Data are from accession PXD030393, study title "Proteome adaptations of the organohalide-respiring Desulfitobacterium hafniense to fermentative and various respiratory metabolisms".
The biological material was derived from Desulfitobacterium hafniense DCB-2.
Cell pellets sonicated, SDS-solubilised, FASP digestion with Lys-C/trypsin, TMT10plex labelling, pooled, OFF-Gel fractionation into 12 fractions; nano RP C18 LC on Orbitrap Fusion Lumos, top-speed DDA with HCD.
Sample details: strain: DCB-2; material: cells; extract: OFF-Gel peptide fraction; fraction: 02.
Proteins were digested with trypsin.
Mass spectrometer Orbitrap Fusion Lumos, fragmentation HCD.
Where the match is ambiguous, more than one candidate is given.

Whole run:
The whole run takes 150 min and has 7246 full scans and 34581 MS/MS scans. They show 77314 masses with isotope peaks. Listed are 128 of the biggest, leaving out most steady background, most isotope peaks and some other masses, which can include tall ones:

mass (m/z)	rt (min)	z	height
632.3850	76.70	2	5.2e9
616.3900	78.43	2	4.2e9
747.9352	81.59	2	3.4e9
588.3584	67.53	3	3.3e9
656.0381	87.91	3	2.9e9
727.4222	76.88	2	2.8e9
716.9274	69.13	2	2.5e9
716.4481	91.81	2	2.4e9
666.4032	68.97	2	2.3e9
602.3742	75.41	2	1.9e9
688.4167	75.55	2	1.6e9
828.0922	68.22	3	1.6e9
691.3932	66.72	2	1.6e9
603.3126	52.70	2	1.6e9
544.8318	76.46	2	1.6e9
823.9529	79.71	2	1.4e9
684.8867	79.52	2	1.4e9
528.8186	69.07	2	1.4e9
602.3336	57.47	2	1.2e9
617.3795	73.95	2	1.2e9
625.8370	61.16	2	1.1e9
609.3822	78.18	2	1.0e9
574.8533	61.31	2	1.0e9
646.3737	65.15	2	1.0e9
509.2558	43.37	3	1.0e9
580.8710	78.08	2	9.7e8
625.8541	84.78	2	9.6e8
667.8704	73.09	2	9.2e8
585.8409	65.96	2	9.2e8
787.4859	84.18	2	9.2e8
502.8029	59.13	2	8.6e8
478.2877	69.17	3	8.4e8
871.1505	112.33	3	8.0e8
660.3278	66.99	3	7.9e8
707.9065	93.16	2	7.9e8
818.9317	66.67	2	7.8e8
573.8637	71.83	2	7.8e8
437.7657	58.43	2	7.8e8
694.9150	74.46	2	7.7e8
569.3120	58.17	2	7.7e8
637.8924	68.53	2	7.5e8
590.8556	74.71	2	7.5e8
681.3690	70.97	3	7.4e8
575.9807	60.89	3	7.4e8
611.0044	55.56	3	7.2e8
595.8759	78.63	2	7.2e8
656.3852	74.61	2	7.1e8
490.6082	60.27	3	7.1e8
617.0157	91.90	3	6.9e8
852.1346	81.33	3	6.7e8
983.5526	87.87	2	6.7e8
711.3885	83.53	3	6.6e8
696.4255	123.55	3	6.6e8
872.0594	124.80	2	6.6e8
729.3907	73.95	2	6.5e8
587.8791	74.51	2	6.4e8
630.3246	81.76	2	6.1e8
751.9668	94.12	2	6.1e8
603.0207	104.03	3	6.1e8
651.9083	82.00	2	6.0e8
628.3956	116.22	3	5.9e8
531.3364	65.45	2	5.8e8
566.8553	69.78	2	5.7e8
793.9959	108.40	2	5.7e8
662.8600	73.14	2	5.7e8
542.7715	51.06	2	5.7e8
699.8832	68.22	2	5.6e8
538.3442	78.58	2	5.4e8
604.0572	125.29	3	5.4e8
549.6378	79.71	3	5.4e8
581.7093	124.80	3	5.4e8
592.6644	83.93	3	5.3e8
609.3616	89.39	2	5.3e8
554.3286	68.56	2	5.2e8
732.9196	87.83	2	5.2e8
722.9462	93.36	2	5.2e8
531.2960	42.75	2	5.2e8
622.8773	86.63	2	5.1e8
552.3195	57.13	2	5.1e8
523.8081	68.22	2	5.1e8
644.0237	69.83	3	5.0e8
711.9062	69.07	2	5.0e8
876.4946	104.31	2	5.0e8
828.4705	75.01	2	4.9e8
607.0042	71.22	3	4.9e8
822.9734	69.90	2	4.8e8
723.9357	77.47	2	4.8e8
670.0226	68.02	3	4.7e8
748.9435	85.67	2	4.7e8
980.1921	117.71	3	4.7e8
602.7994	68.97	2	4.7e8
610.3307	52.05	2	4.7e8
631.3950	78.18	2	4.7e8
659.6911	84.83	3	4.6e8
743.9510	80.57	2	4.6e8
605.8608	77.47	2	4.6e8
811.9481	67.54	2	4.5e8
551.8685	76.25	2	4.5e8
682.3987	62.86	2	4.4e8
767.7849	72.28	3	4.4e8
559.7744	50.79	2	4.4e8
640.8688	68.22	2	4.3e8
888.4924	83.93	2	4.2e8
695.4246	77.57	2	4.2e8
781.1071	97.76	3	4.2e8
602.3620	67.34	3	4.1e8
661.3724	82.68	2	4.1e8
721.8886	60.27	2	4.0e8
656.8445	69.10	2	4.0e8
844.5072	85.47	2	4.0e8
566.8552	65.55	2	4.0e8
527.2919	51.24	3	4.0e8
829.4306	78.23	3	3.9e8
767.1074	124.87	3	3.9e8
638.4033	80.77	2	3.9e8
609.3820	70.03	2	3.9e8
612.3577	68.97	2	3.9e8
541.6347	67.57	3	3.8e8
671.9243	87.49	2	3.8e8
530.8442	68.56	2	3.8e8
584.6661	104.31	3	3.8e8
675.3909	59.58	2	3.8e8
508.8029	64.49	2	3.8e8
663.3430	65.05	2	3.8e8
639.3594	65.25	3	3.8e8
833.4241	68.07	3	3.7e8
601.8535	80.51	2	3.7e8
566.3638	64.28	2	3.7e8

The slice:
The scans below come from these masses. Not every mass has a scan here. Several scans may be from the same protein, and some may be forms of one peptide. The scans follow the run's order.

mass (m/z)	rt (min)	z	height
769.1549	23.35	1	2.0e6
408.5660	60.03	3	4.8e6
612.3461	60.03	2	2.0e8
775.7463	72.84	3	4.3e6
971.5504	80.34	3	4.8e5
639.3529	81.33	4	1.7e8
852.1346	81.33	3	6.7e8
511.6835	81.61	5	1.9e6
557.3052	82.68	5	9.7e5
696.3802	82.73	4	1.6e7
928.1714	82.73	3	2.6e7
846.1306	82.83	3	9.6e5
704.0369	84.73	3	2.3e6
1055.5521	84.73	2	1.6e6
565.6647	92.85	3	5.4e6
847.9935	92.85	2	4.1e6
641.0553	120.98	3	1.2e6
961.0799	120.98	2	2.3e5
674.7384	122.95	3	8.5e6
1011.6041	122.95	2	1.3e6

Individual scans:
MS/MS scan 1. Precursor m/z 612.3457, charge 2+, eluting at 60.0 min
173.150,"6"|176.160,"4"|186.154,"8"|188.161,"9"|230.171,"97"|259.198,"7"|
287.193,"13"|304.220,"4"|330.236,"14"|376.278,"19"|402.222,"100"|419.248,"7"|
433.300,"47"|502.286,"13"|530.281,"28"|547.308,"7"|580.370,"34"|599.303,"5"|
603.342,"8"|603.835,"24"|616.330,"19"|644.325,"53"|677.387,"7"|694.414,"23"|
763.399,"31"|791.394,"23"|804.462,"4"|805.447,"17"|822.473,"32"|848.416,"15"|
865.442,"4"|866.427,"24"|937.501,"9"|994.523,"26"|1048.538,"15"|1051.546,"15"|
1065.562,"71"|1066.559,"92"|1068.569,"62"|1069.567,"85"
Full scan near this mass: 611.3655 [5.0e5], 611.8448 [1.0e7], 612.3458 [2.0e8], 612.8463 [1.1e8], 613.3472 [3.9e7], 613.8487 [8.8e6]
Top hit: [TMT6plex]-GDQNFGK[TMT6plex]
Est. probability: 99%
Peak identities:
- y1, 376.278
- y2, 433.300
- y3, 580.370
- y4, 694.414
- y5, 822.473
- y6, 937.501
- b1, 287.193
- b2, 402.222
- b3, 530.281
- b4, 644.325
- b5, 791.394
- b6, 848.416
- y4-NH3, 677.387
- y5-NH3, 805.447
- a1, 259.198
- a3, 502.286
- a4, 616.330
- a5, 763.399
- p-H2O^2+, 603.342
- p-NH3^2+, 603.835
- whole tag, 230.171

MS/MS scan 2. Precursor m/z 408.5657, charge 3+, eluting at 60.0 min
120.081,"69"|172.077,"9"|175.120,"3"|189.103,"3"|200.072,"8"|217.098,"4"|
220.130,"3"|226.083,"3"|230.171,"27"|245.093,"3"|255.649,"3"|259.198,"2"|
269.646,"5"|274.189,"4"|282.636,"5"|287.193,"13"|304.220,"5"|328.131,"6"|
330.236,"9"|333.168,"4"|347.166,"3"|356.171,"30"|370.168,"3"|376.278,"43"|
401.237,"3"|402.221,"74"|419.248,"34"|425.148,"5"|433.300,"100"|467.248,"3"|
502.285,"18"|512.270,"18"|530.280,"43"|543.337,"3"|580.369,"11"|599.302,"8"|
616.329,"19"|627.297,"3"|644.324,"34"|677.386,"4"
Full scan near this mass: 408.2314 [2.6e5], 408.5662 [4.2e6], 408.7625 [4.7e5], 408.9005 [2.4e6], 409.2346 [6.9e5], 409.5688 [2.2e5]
The same neutral mass as scan 1, at another charge and at about the same time. The peaks in common include scan 1's b1, b2, b3, b4, y1, y2 and y3.
Top hit: [TMT6plex]-GDQNFGK[TMT6plex]
Est. probability: 99%
Peak identities:
- y1, 376.278
- y2, 433.300
- y3, 580.369
- b1, 287.193
- b2, 402.221
- b3, 530.280
- b4, 644.324
- y4-NH3, 677.386
- b3-H2O, 512.270
- b4-NH3, 627.297
- a1, 259.198
- a3, 502.285
- a4, 616.329
- imm(F), 120.081
- whole tag, 230.171

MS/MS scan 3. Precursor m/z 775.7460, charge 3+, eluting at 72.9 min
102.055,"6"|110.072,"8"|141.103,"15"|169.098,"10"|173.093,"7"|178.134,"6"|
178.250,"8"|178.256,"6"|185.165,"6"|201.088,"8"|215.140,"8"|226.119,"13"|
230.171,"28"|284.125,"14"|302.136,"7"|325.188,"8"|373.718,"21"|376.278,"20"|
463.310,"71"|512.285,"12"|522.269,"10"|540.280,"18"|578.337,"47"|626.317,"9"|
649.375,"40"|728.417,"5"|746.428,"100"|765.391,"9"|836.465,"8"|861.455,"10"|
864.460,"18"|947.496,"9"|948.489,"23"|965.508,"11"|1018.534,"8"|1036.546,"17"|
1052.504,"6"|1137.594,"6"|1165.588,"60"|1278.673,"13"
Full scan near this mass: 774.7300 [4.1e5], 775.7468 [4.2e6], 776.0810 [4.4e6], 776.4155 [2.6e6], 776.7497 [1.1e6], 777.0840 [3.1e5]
Top hit: LTTSHPQVTAELVSDPADSK[TMT6plex]
Est. probability: 99%
Peak identities:
- y1, 376.278
- y2, 463.310
- y3, 578.337
- y4, 649.375
- y4^2+, 325.188
- y5, 746.428
- y5^2+, 373.718
- y6, 861.455
- y7, 948.489
- b2, 215.140
- b5, 540.280
- b7, 765.391
- b8, 864.460
- b9, 965.508
- b10, 1036.546
- b11, 1165.588
- b12, 1278.673
- y5-H2O, 728.417
- b5-H2O, 522.269
- b9-H2O, 947.496
- b10-H2O, 1018.534
- a5, 512.285
- a8, 836.465
- a11, 1137.594
- PA-CO internal, 141.103
- PA internal, 169.098
- TA internal, 173.093
- AE internal, 201.088
- PQ internal, 226.119
- DPA internal, 284.125
- TAE internal, 302.136
- PQVTAE internal, 626.317
- imm(E), 102.055
- imm(H), 110.072
- whole tag, 230.171

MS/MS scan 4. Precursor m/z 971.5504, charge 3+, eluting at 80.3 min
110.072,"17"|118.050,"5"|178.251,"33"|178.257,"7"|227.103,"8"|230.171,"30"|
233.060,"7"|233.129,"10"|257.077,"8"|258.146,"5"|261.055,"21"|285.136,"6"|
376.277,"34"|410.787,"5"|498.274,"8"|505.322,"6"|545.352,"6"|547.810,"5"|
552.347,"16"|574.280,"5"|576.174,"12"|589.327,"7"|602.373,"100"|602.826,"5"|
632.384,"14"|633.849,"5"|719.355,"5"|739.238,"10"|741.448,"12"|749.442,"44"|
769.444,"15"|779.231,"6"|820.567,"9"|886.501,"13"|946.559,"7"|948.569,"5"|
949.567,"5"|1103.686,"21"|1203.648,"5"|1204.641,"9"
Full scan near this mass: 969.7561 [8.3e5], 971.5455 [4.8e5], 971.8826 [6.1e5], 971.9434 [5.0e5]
Top hit: [TMT6plex]-LTTSHPQ[Deamidated]VTAELVSDPADSK[TMT6plex]K[TMT6plex]
Est. probability: 85%
Close rivals: another sequence or form, 15%
Peak identities:
- y1, 376.277
- y3, 820.567
- y3^2+, 410.787
- y6, 1103.686
- y6^2+, 552.347
- b3, 545.352
- b4, 632.384
- b5, 769.444
- b7^2+, 498.274
- b8^2+, 547.810
- b10^2+, 633.849
- b9-H2O^2+, 589.327
- a5, 741.448
- imm(H), 110.072
- whole tag, 230.171

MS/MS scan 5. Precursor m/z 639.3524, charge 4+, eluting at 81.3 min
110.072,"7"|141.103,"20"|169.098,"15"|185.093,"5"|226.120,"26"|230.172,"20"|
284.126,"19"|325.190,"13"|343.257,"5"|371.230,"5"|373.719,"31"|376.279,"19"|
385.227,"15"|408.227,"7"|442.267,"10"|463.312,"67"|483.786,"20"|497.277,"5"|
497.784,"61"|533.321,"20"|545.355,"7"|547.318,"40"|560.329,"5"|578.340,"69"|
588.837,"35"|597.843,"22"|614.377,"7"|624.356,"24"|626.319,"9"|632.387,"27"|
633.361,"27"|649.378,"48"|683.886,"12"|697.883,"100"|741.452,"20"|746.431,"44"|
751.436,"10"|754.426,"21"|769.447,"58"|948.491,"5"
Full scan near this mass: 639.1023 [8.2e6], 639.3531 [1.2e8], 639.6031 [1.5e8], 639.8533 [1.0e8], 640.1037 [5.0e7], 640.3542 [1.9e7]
Compared with scan 3, the neutral mass is about 229.16 Da heavier. Shared peaks include scan 3's y1, y2, y3, y4, y4^2+, y5, y5^2+ and y7. Moved by the same mass: that scan's b5 to 769.447.
Top hit: [TMT6plex]-LTTSHPQVTAELVSDPADSK[TMT6plex]
Est. probability: 99%
Peak identities:
- y1, 376.279
- y2, 463.312
- y3, 578.340
- y4, 649.378
- y4^2+, 325.190
- y5, 746.431
- y5^2+, 373.719
- y7, 948.491
- b1, 343.257
- b3, 545.355
- b4, 632.387
- b5, 769.447
- b5^2+, 385.227
- b7^2+, 497.784
- b8^2+, 547.318
- b9^2+, 597.843
- b10^2+, 633.361
- b11^2+, 697.883
- b12^2+, 754.426
- y3-H2O, 560.329
- b4-H2O, 614.377
- b5-H2O, 751.436
- b9-H2O^2+, 588.837
- b10-H2O^2+, 624.356
- a5, 741.452
- PA-CO internal, 141.103
- PA internal, 169.098
- PQ internal, 226.120
- DPA internal, 284.126
- PQVTA internal, 497.277
- PQVTAE internal, 626.319
- imm(H), 110.072
- whole tag, 230.172

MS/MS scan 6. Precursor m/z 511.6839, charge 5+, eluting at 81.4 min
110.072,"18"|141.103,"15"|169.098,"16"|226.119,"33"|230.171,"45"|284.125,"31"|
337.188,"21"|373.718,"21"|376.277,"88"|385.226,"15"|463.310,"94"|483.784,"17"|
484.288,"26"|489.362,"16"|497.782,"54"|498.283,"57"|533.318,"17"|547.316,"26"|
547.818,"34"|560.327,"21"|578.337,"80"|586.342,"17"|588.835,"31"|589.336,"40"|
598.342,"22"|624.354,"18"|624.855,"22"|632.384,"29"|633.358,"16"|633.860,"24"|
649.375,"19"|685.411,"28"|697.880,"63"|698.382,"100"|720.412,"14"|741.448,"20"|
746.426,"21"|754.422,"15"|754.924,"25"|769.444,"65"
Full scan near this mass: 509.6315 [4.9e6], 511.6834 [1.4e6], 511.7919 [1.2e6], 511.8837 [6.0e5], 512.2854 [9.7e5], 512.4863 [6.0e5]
The same neutral mass as scan 5, at another charge and at about the same time. Recurring here: that scan's b11^2+, b12^2+, y1, y2, y3, y4, y5 and y5^2+.
Top hit: [TMT6plex]-LTTSHPQVTAELVSDPADSK[TMT6plex]
Est. probability: 99%
Peak identities:
- y1, 376.277
- y2, 463.310
- y3, 578.337
- y4, 649.375
- y5, 746.426
- y5^2+, 373.718
- b4, 632.384
- b5, 769.444
- b5^2+, 385.226
- b7^2+, 497.782
- b8^2+, 547.316
- b10^2+, 633.358
- b11^2+, 697.880
- b12^2+, 754.422
- y3-H2O, 560.327
- b9-H2O^2+, 588.835
- b10-H2O^2+, 624.354
- a5, 741.448
- PA-CO internal, 141.103
- PA internal, 169.098
- PQ internal, 226.119
- DPA internal, 284.125
- imm(H), 110.072
- whole tag, 230.171
- b7^2+ isotope, 498.283
- b8^2+ isotope, 547.818
- b9-H2O^2+ isotope, 589.336
- b10-H2O^2+ isotope, 624.855
- b11^2+ isotope, 698.382
- b12^2+ isotope, 754.924

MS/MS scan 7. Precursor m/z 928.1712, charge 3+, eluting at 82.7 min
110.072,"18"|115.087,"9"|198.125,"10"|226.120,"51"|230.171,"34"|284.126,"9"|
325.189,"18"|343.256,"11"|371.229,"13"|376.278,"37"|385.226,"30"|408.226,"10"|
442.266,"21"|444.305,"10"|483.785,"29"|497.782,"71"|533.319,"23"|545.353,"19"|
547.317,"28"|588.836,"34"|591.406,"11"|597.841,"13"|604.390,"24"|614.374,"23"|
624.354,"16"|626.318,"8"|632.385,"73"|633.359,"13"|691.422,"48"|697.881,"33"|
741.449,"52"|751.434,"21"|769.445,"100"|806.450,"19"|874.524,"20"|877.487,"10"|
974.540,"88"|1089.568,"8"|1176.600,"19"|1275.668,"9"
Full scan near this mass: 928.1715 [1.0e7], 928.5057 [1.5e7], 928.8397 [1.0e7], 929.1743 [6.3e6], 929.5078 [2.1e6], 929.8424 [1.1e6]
Against scan 4, the neutral mass is about 130.14 Da lighter. Recurring here: scan 4's b3, b4, b5 and y1.
Top hit: [TMT6plex]-LTTSHPQVTAELVSDPADSK[Succinyl]K[TMT6plex]
Est. probability: 90%
Peak identities:
- y1, 376.278
- y2, 604.390
- y3, 691.422
- y4, 806.450
- y5, 877.487
- y6, 974.540
- y7, 1089.568
- y8, 1176.600
- y9, 1275.668
- b1, 343.256
- b2, 444.305
- b3, 545.353
- b4, 632.385
- b5, 769.445
- b5^2+, 385.226
- b7^2+, 497.782
- b8^2+, 547.317
- b9^2+, 597.841
- b10^2+, 633.359
- b11^2+, 697.881
- b4-H2O, 614.374
- b5-H2O, 751.434
- b9-H2O^2+, 588.836
- b10-H2O^2+, 624.354
- a5, 741.449
- PQ-CO internal, 198.125
- PQ internal, 226.120
- DPA internal, 284.126
- PQV internal, 325.189
- PQVTAE internal, 626.318
- imm(H), 110.072
- whole tag, 230.171

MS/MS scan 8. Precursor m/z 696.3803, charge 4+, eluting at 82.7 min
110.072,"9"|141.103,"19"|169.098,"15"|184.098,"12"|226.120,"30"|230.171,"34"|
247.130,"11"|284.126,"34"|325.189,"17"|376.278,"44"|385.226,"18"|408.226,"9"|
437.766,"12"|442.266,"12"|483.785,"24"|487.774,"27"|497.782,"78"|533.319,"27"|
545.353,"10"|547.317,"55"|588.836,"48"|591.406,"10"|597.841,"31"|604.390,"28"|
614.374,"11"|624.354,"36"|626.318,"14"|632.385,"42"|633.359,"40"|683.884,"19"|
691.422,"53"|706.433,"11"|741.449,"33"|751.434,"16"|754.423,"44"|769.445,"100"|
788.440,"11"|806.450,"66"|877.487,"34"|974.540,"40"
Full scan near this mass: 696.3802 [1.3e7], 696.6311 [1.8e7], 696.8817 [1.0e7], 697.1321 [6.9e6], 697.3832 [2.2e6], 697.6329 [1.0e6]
The same neutral mass as scan 7, in a different charge state and at about the same time. Shared peaks include scan 7's b9^2+, b10^2+, y1, y2, y3, y4, y5 and y6.
Top hit: [TMT6plex]-LTTSHPQVTAELVSDPADSK[Succinyl]K[TMT6plex]
Est. probability: 90%
Peak identities:
- y1, 376.278
- y2, 604.390
- y3, 691.422
- y4, 806.450
- y5, 877.487
- y6, 974.540
- y6^2+, 487.774
- b3, 545.353
- b4, 632.385
- b5, 769.445
- b5^2+, 385.226
- b7^2+, 497.782
- b8^2+, 547.317
- b9^2+, 597.841
- b10^2+, 633.359
- b12^2+, 754.423
- y4-H2O, 788.440
- b4-H2O, 614.374
- b5-H2O, 751.434
- b9-H2O^2+, 588.836
- b10-H2O^2+, 624.354
- a5, 741.449
- PA-CO internal, 141.103
- PA internal, 169.098
- PQ internal, 226.120
- DPA internal, 284.126
- PQV internal, 325.189
- PQVTAE internal, 626.318
- imm(H), 110.072
- whole tag, 230.171

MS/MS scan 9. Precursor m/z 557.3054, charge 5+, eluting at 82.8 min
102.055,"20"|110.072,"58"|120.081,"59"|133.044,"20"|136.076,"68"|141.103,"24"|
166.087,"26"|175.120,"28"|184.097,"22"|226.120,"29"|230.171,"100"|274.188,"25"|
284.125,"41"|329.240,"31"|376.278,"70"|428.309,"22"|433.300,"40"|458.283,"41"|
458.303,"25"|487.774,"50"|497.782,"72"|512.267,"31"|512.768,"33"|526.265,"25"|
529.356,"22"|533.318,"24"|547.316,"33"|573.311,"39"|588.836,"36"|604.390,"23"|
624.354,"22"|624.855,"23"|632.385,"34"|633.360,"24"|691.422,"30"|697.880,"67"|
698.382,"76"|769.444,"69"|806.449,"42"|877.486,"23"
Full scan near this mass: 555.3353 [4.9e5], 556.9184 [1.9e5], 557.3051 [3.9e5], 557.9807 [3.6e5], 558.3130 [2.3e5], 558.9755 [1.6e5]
The same neutral mass as scan 7, at another charge and at about the same time. The peaks in common include scan 7's b8^2+, b10^2+, b11^2+, y1, y2, y3, y4 and y5.
Top hit: [TMT6plex]-LTTSHPQVTAELVSDPADSK[Succinyl]K[TMT6plex]
Est. probability: 90%
Peak identities:
- y1, 376.278
- y2, 604.390
- y3, 691.422
- y4, 806.449
- y5, 877.486
- y6^2+, 487.774
- b4, 632.385
- b5, 769.444
- b7^2+, 497.782
- b8^2+, 547.316
- b10^2+, 633.360
- b11^2+, 697.880
- b9-H2O^2+, 588.836
- b10-H2O^2+, 624.354
- PQ internal, 226.120
- DPA internal, 284.125
- imm(E), 102.055
- imm(H), 110.072
- whole tag, 230.171
- b10-H2O^2+ isotope, 624.855
- b11^2+ isotope, 698.382

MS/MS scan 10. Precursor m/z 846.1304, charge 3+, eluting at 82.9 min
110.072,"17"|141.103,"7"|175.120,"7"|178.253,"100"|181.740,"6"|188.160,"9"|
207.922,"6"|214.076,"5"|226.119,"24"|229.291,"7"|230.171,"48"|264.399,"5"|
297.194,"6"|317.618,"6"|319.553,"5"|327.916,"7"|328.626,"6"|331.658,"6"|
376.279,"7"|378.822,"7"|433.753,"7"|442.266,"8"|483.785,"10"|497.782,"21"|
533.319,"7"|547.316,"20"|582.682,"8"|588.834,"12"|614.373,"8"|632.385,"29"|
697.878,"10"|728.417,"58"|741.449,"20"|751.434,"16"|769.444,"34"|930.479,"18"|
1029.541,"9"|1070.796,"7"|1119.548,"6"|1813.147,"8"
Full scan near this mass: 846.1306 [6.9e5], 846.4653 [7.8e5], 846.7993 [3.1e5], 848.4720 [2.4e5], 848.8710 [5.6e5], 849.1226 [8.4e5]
Compared with scan 5, this peptide measures about 18.01 Da lighter. Shared peaks include that scan's b4, b5, b7^2+, b8^2+, b11^2+ and y1. Shifted by that mass: scan 5's y5 to 728.417, y7 to 930.479.
Top hit: [TMT6plex]-LTTSHPQVTAELVSDPAD[Dehydrated]SK[TMT6plex]
Est. probability: 55%
Close rivals: [TMT6plex]-LTTSHPQVTAELVSDPADS[Dehydrated]K[TMT6plex], 30%; another sequence or form, 15%
The doubt is over which residue is modified.
Peak identities, assuming the first:
- y1, 376.279
- y5, 728.417
- y7, 930.479
- y8, 1029.541
- b4, 632.385
- b5, 769.444
- b6^2+, 433.753
- b7^2+, 497.782
- b8^2+, 547.316
- b11^2+, 697.878
- b4-H2O, 614.373
- b5-H2O, 751.434
- b9-H2O^2+, 588.834
- a5, 741.449
- PQ internal, 226.119
- imm(H), 110.072
- whole tag, 230.171

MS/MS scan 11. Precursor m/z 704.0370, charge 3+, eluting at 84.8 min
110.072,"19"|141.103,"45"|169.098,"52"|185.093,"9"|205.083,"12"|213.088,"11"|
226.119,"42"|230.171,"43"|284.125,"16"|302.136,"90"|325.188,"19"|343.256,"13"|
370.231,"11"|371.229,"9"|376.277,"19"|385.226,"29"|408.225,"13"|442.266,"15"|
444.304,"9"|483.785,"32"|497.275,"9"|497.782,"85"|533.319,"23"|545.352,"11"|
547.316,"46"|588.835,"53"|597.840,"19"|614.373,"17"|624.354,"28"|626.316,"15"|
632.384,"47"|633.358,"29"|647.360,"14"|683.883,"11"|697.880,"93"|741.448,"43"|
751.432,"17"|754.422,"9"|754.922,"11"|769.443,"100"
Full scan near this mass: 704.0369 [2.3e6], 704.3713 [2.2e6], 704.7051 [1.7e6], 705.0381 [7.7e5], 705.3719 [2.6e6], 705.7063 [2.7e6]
Against scan 5, this peptide measures about 444.29 Da lighter. Shared peaks include scan 5's b5, b5^2+, b7^2+, b8^2+, b9^2+, b10^2+, b11^2+ and b12^2+. Shifted by that mass: that scan's y4 to 205.083 (y2 here), y5 to 302.136 (y3 here).
Top hit: [TMT6plex]-LTTSHPQVTAELVSDPAD
Est. probability: 99%
Peak identities:
- y2, 205.083
- y3, 302.136
- b1, 343.256
- b2, 444.304
- b3, 545.352
- b4, 632.384
- b5, 769.443
- b5^2+, 385.226
- b7^2+, 497.782
- b8^2+, 547.316
- b9^2+, 597.840
- b10^2+, 633.358
- b11^2+, 697.880
- b12^2+, 754.422
- y3-H2O, 284.125
- b4-H2O, 614.373
- b5-H2O, 751.432
- b9-H2O^2+, 588.835
- b10-H2O^2+, 624.354
- a5, 741.448
- PA-CO internal, 141.103
- PA internal, 169.098
- DP-CO internal, 185.093
- DP internal, 213.088
- PQ internal, 226.119
- PQV internal, 325.188
- PQVTA internal, 497.275
- PQVTAE internal, 626.316
- imm(H), 110.072
- whole tag, 230.171
- b12^2+ isotope, 754.922

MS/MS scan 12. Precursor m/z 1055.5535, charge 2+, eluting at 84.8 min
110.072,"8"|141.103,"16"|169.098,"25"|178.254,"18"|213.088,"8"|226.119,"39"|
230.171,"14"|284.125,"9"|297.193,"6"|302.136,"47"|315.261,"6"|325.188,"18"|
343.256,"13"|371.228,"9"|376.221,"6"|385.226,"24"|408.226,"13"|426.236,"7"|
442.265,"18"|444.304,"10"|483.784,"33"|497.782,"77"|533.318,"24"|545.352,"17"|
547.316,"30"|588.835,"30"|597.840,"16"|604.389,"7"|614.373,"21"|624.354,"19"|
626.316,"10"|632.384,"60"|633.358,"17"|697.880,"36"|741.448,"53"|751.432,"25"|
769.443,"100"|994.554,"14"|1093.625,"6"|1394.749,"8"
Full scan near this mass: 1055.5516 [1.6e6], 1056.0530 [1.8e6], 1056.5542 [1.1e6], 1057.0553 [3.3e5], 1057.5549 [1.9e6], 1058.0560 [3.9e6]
Same neutral mass as scan 11, in a different charge state and at about the same time. Shared peaks include scan 11's b2, b3, b4, b5, b9^2+, b10^2+, b11^2+ and y3.
Top hit: [TMT6plex]-LTTSHPQVTAELVSDPAD
Est. probability: 99%
Peak identities:
- y3, 302.136
- b1, 343.256
- b2, 444.304
- b3, 545.352
- b4, 632.384
- b5, 769.443
- b7, 994.554
- b8, 1093.625
- b9^2+, 597.840
- b10^2+, 633.358
- b11, 1394.749
- b11^2+, 697.880
- y3-H2O, 284.125
- b4-H2O, 614.373
- b5-H2O, 751.432
- b9-H2O^2+, 588.835
- b10-H2O^2+, 624.354
- a1, 315.261
- a4, 604.389
- a5, 741.448
- PA-CO internal, 141.103
- PA internal, 169.098
- DP internal, 213.088
- PQ internal, 226.119
- PQV internal, 325.188
- PQVT internal, 426.236
- PQVTAE internal, 626.316
- imm(H), 110.072
- whole tag, 230.171

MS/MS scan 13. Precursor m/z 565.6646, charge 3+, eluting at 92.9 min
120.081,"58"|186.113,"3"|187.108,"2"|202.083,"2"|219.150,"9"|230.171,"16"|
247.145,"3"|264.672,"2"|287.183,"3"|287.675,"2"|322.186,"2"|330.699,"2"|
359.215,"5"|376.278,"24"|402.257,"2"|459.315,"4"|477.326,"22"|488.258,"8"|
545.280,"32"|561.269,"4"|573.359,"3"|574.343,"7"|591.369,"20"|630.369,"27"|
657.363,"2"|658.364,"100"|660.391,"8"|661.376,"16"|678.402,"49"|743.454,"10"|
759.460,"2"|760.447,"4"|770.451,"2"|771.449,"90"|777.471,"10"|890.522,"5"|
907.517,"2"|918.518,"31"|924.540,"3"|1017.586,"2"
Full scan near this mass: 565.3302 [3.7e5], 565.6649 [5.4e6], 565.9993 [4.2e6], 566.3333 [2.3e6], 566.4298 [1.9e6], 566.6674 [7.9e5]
Top hit: [TMT6plex]-EEGLIFVSNTK[TMT6plex]
Est. probability: 99%
Peak identities:
- y1, 376.278
- y2, 477.326
- y3, 591.369
- y4, 678.402
- y5, 777.471
- y6, 924.540
- b1, 359.215
- b2, 488.258
- b3, 545.280
- b4, 658.364
- b5, 771.449
- b6, 918.518
- b7, 1017.586
- y2-H2O, 459.315
- y3-H2O, 573.359
- y3-NH3, 574.343
- y3-H2O^2+, 287.183
- y3-NH3^2+, 287.675
- y4-H2O, 660.391
- y4-NH3, 661.376
- y4-H2O^2+, 330.699
- y5-H2O, 759.460
- y5-NH3, 760.447
- y6-NH3, 907.517
- a4, 630.369
- a5, 743.454
- a6, 890.522
- VS internal, 187.108
- SN internal, 202.083
- FV-CO internal, 219.150
- FV internal, 247.145
- imm(F), 120.081
- whole tag, 230.171

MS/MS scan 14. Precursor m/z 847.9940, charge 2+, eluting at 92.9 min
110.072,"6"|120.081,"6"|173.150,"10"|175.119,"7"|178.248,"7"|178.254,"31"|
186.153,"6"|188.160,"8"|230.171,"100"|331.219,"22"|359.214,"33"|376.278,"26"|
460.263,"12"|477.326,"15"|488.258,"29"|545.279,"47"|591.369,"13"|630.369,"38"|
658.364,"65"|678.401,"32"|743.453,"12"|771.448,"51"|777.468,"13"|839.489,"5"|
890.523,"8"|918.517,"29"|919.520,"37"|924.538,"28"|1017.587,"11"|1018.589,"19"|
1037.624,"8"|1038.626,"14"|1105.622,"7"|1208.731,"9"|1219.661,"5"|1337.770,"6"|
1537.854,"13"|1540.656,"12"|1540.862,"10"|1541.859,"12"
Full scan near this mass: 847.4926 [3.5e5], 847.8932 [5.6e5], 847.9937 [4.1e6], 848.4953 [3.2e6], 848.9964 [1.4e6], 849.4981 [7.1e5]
Same neutral mass as scan 13, in a different charge state and at about the same time. Shared peaks include scan 13's b6, b7, y1, y2, y3, y4, y5 and y6.
Top hit: [TMT6plex]-EEGLIFVSNTK[TMT6plex]
Est. probability: 99%
Peak identities:
- y1, 376.278
- y2, 477.326
- y3, 591.369
- y4, 678.401
- y5, 777.468
- y6, 924.538
- y7, 1037.624
- b1, 359.214
- b2, 488.258
- b3, 545.279
- b4, 658.364
- b5, 771.448
- b6, 918.517
- b7, 1017.587
- a1, 331.219
- a2, 460.263
- a4, 630.369
- a5, 743.453
- a6, 890.523
- p-NH3^2+, 839.489
- imm(F), 120.081
- whole tag, 230.171

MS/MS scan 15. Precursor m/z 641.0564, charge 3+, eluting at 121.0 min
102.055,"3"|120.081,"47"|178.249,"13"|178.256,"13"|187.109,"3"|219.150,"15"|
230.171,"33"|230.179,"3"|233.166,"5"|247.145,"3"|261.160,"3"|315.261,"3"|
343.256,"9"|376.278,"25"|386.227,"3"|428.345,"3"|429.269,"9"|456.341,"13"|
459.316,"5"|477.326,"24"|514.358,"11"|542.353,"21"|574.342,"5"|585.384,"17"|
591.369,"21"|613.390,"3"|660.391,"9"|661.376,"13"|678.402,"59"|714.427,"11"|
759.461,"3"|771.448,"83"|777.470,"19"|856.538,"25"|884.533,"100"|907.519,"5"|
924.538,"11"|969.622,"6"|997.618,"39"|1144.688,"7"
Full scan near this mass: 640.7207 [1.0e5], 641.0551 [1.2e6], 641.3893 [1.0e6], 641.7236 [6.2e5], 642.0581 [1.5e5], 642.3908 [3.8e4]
Compared with scan 14, this peptide measures about 226.17 Da heavier. Recurring here: that scan's y1, y2, y3, y4, y5 and y6. Moved by the same mass: scan 14's b1 to 585.384 (b3 here), b2 to 714.427 (b4 here), b3 to 771.448 (b5 here), b4 to 884.533 (b6 here), b5 to 997.618 (b7 here).
Top hit: [TMT6plex]-LLEEGLIFVSNTK[TMT6plex]
Est. probability: 99%
Peak identities:
- y1, 376.278
- y2, 477.326
- y3, 591.369
- y4, 678.402
- y5, 777.470
- y6, 924.538
- b1, 343.256
- b2, 456.341
- b3, 585.384
- b4, 714.427
- b5, 771.448
- b6, 884.533
- b7, 997.618
- b8, 1144.688
- y2-H2O, 459.316
- y3-NH3, 574.342
- y4-H2O, 660.391
- y4-NH3, 661.376
- y5-H2O, 759.461
- y6-NH3, 907.519
- a1, 315.261
- a2, 428.345
- a6, 856.538
- a7, 969.622
- VS internal, 187.109
- FV-CO internal, 219.150
- IF-CO internal, 233.166
- FV internal, 247.145
- IF internal, 261.160
- imm(E), 102.055
- imm(F), 120.081
- whole tag, 230.171

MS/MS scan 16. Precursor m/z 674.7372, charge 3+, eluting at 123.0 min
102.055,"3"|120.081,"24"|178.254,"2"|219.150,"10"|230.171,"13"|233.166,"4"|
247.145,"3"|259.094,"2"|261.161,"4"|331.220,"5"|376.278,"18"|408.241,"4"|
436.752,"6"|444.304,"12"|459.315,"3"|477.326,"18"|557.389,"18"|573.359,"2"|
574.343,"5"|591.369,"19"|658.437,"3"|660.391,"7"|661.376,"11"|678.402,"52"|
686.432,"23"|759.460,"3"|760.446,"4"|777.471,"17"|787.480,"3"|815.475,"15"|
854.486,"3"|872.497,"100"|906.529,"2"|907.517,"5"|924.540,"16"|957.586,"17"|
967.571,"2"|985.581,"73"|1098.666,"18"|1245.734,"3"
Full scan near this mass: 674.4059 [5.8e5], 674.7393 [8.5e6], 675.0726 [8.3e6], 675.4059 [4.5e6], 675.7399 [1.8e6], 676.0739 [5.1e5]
Compared with scan 15, the neutral mass is about 101.04 Da heavier. The peaks in common include that scan's y1, y2, y3, y4, y5 and y6. Shifted by that mass: scan 15's b1 to 444.304 (b2 here), b2 to 557.389 (b3 here), b3 to 686.432 (b4 here), b4 to 815.475 (b5 here), b5 to 872.497 (b6 here).
Top hit: [TMT6plex]-TLLEEGLIFVSNTK[TMT6plex]
Est. probability: 99%
Peak identities:
- y1, 376.278
- y2, 477.326
- y3, 591.369
- y4, 678.402
- y5, 777.471
- y6, 924.540
- b1, 331.220
- b2, 444.304
- b3, 557.389
- b4, 686.432
- b5, 815.475
- b6, 872.497
- b7, 985.581
- b8, 1098.666
- b9, 1245.734
- y2-H2O, 459.315
- y3-H2O, 573.359
- y3-NH3, 574.343
- y4-H2O, 660.391
- y4-NH3, 661.376
- y5-H2O, 759.460
- y5-NH3, 760.446
- y6-H2O, 906.529
- y6-NH3, 907.517
- b6-H2O, 854.486
- b7-H2O, 967.571
- a4, 658.437
- a5, 787.480
- a7, 957.586
- FV-CO internal, 219.150
- IF-CO internal, 233.166
- FV internal, 247.145
- EE internal, 259.094
- IF internal, 261.161
- imm(E), 102.055
- imm(F), 120.081
- whole tag, 230.171

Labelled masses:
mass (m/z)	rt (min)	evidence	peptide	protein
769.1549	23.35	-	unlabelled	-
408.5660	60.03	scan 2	[TMT6plex]-GDQNFGK[TMT6plex]	Putative cell wall binding repeat 2-containing protein (B8FWI6)
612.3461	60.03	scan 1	[TMT6plex]-GDQNFGK[TMT6plex]	Putative cell wall binding repeat 2-containing protein (B8FWI6)
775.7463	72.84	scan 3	LTTSHPQVTAELVSDPADSK[TMT6plex]	Putative cell wall binding repeat 2-containing protein (B8FWI6)
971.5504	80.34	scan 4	[TMT6plex]-LTTSHPQ[Deamidated]VTAELVSDPADSK[TMT6plex]K[TMT6plex]	Putative cell wall binding repeat 2-containing protein (B8FWI6)
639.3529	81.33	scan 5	[TMT6plex]-LTTSHPQVTAELVSDPADSK[TMT6plex]	Putative cell wall binding repeat 2-containing protein (B8FWI6)
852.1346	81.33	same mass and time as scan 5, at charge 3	[TMT6plex]-LTTSHPQVTAELVSDPADSK[TMT6plex]	Putative cell wall binding repeat 2-containing protein (B8FWI6)
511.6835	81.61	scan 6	[TMT6plex]-LTTSHPQVTAELVSDPADSK[TMT6plex]	Putative cell wall binding repeat 2-containing protein (B8FWI6)
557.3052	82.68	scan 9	[TMT6plex]-LTTSHPQVTAELVSDPADSK[Succinyl]K[TMT6plex]	Putative cell wall binding repeat 2-containing protein (B8FWI6)
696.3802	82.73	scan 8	[TMT6plex]-LTTSHPQVTAELVSDPADSK[Succinyl]K[TMT6plex]	Putative cell wall binding repeat 2-containing protein (B8FWI6)
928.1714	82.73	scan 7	[TMT6plex]-LTTSHPQVTAELVSDPADSK[Succinyl]K[TMT6plex]	Putative cell wall binding repeat 2-containing protein (B8FWI6)
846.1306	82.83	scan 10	[TMT6plex]-LTTSHPQVTAELVSDPAD[Dehydrated]SK[TMT6plex] (site uncertain)	Putative cell wall binding repeat 2-containing protein (B8FWI6)
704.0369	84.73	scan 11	[TMT6plex]-LTTSHPQVTAELVSDPAD	Putative cell wall binding repeat 2-containing protein (B8FWI6)
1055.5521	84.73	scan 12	[TMT6plex]-LTTSHPQVTAELVSDPAD	Putative cell wall binding repeat 2-containing protein (B8FWI6)
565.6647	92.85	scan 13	[TMT6plex]-EEGLIFVSNTK[TMT6plex]	Putative cell wall binding repeat 2-containing protein (B8FWI6)
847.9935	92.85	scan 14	[TMT6plex]-EEGLIFVSNTK[TMT6plex]	Putative cell wall binding repeat 2-containing protein (B8FWI6)
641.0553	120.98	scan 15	[TMT6plex]-LLEEGLIFVSNTK[TMT6plex]	Putative cell wall binding repeat 2-containing protein (B8FWI6)
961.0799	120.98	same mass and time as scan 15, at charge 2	[TMT6plex]-LLEEGLIFVSNTK[TMT6plex]	Putative cell wall binding repeat 2-containing protein (B8FWI6)
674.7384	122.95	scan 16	[TMT6plex]-TLLEEGLIFVSNTK[TMT6plex]	Putative cell wall binding repeat 2-containing protein (B8FWI6)
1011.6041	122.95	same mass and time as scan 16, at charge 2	[TMT6plex]-TLLEEGLIFVSNTK[TMT6plex]	Putative cell wall binding repeat 2-containing protein (B8FWI6)

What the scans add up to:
- Scans 1, 2, 3, 4, 5, 6, 7, 8, 9, 10, 11, 12, 13, 14, 15 and 16: 7 peptides of Putative cell wall binding repeat 2-containing protein (Dhaf_4483, B8FWI6). These scans cover residues 543-584 of its 1135 residues.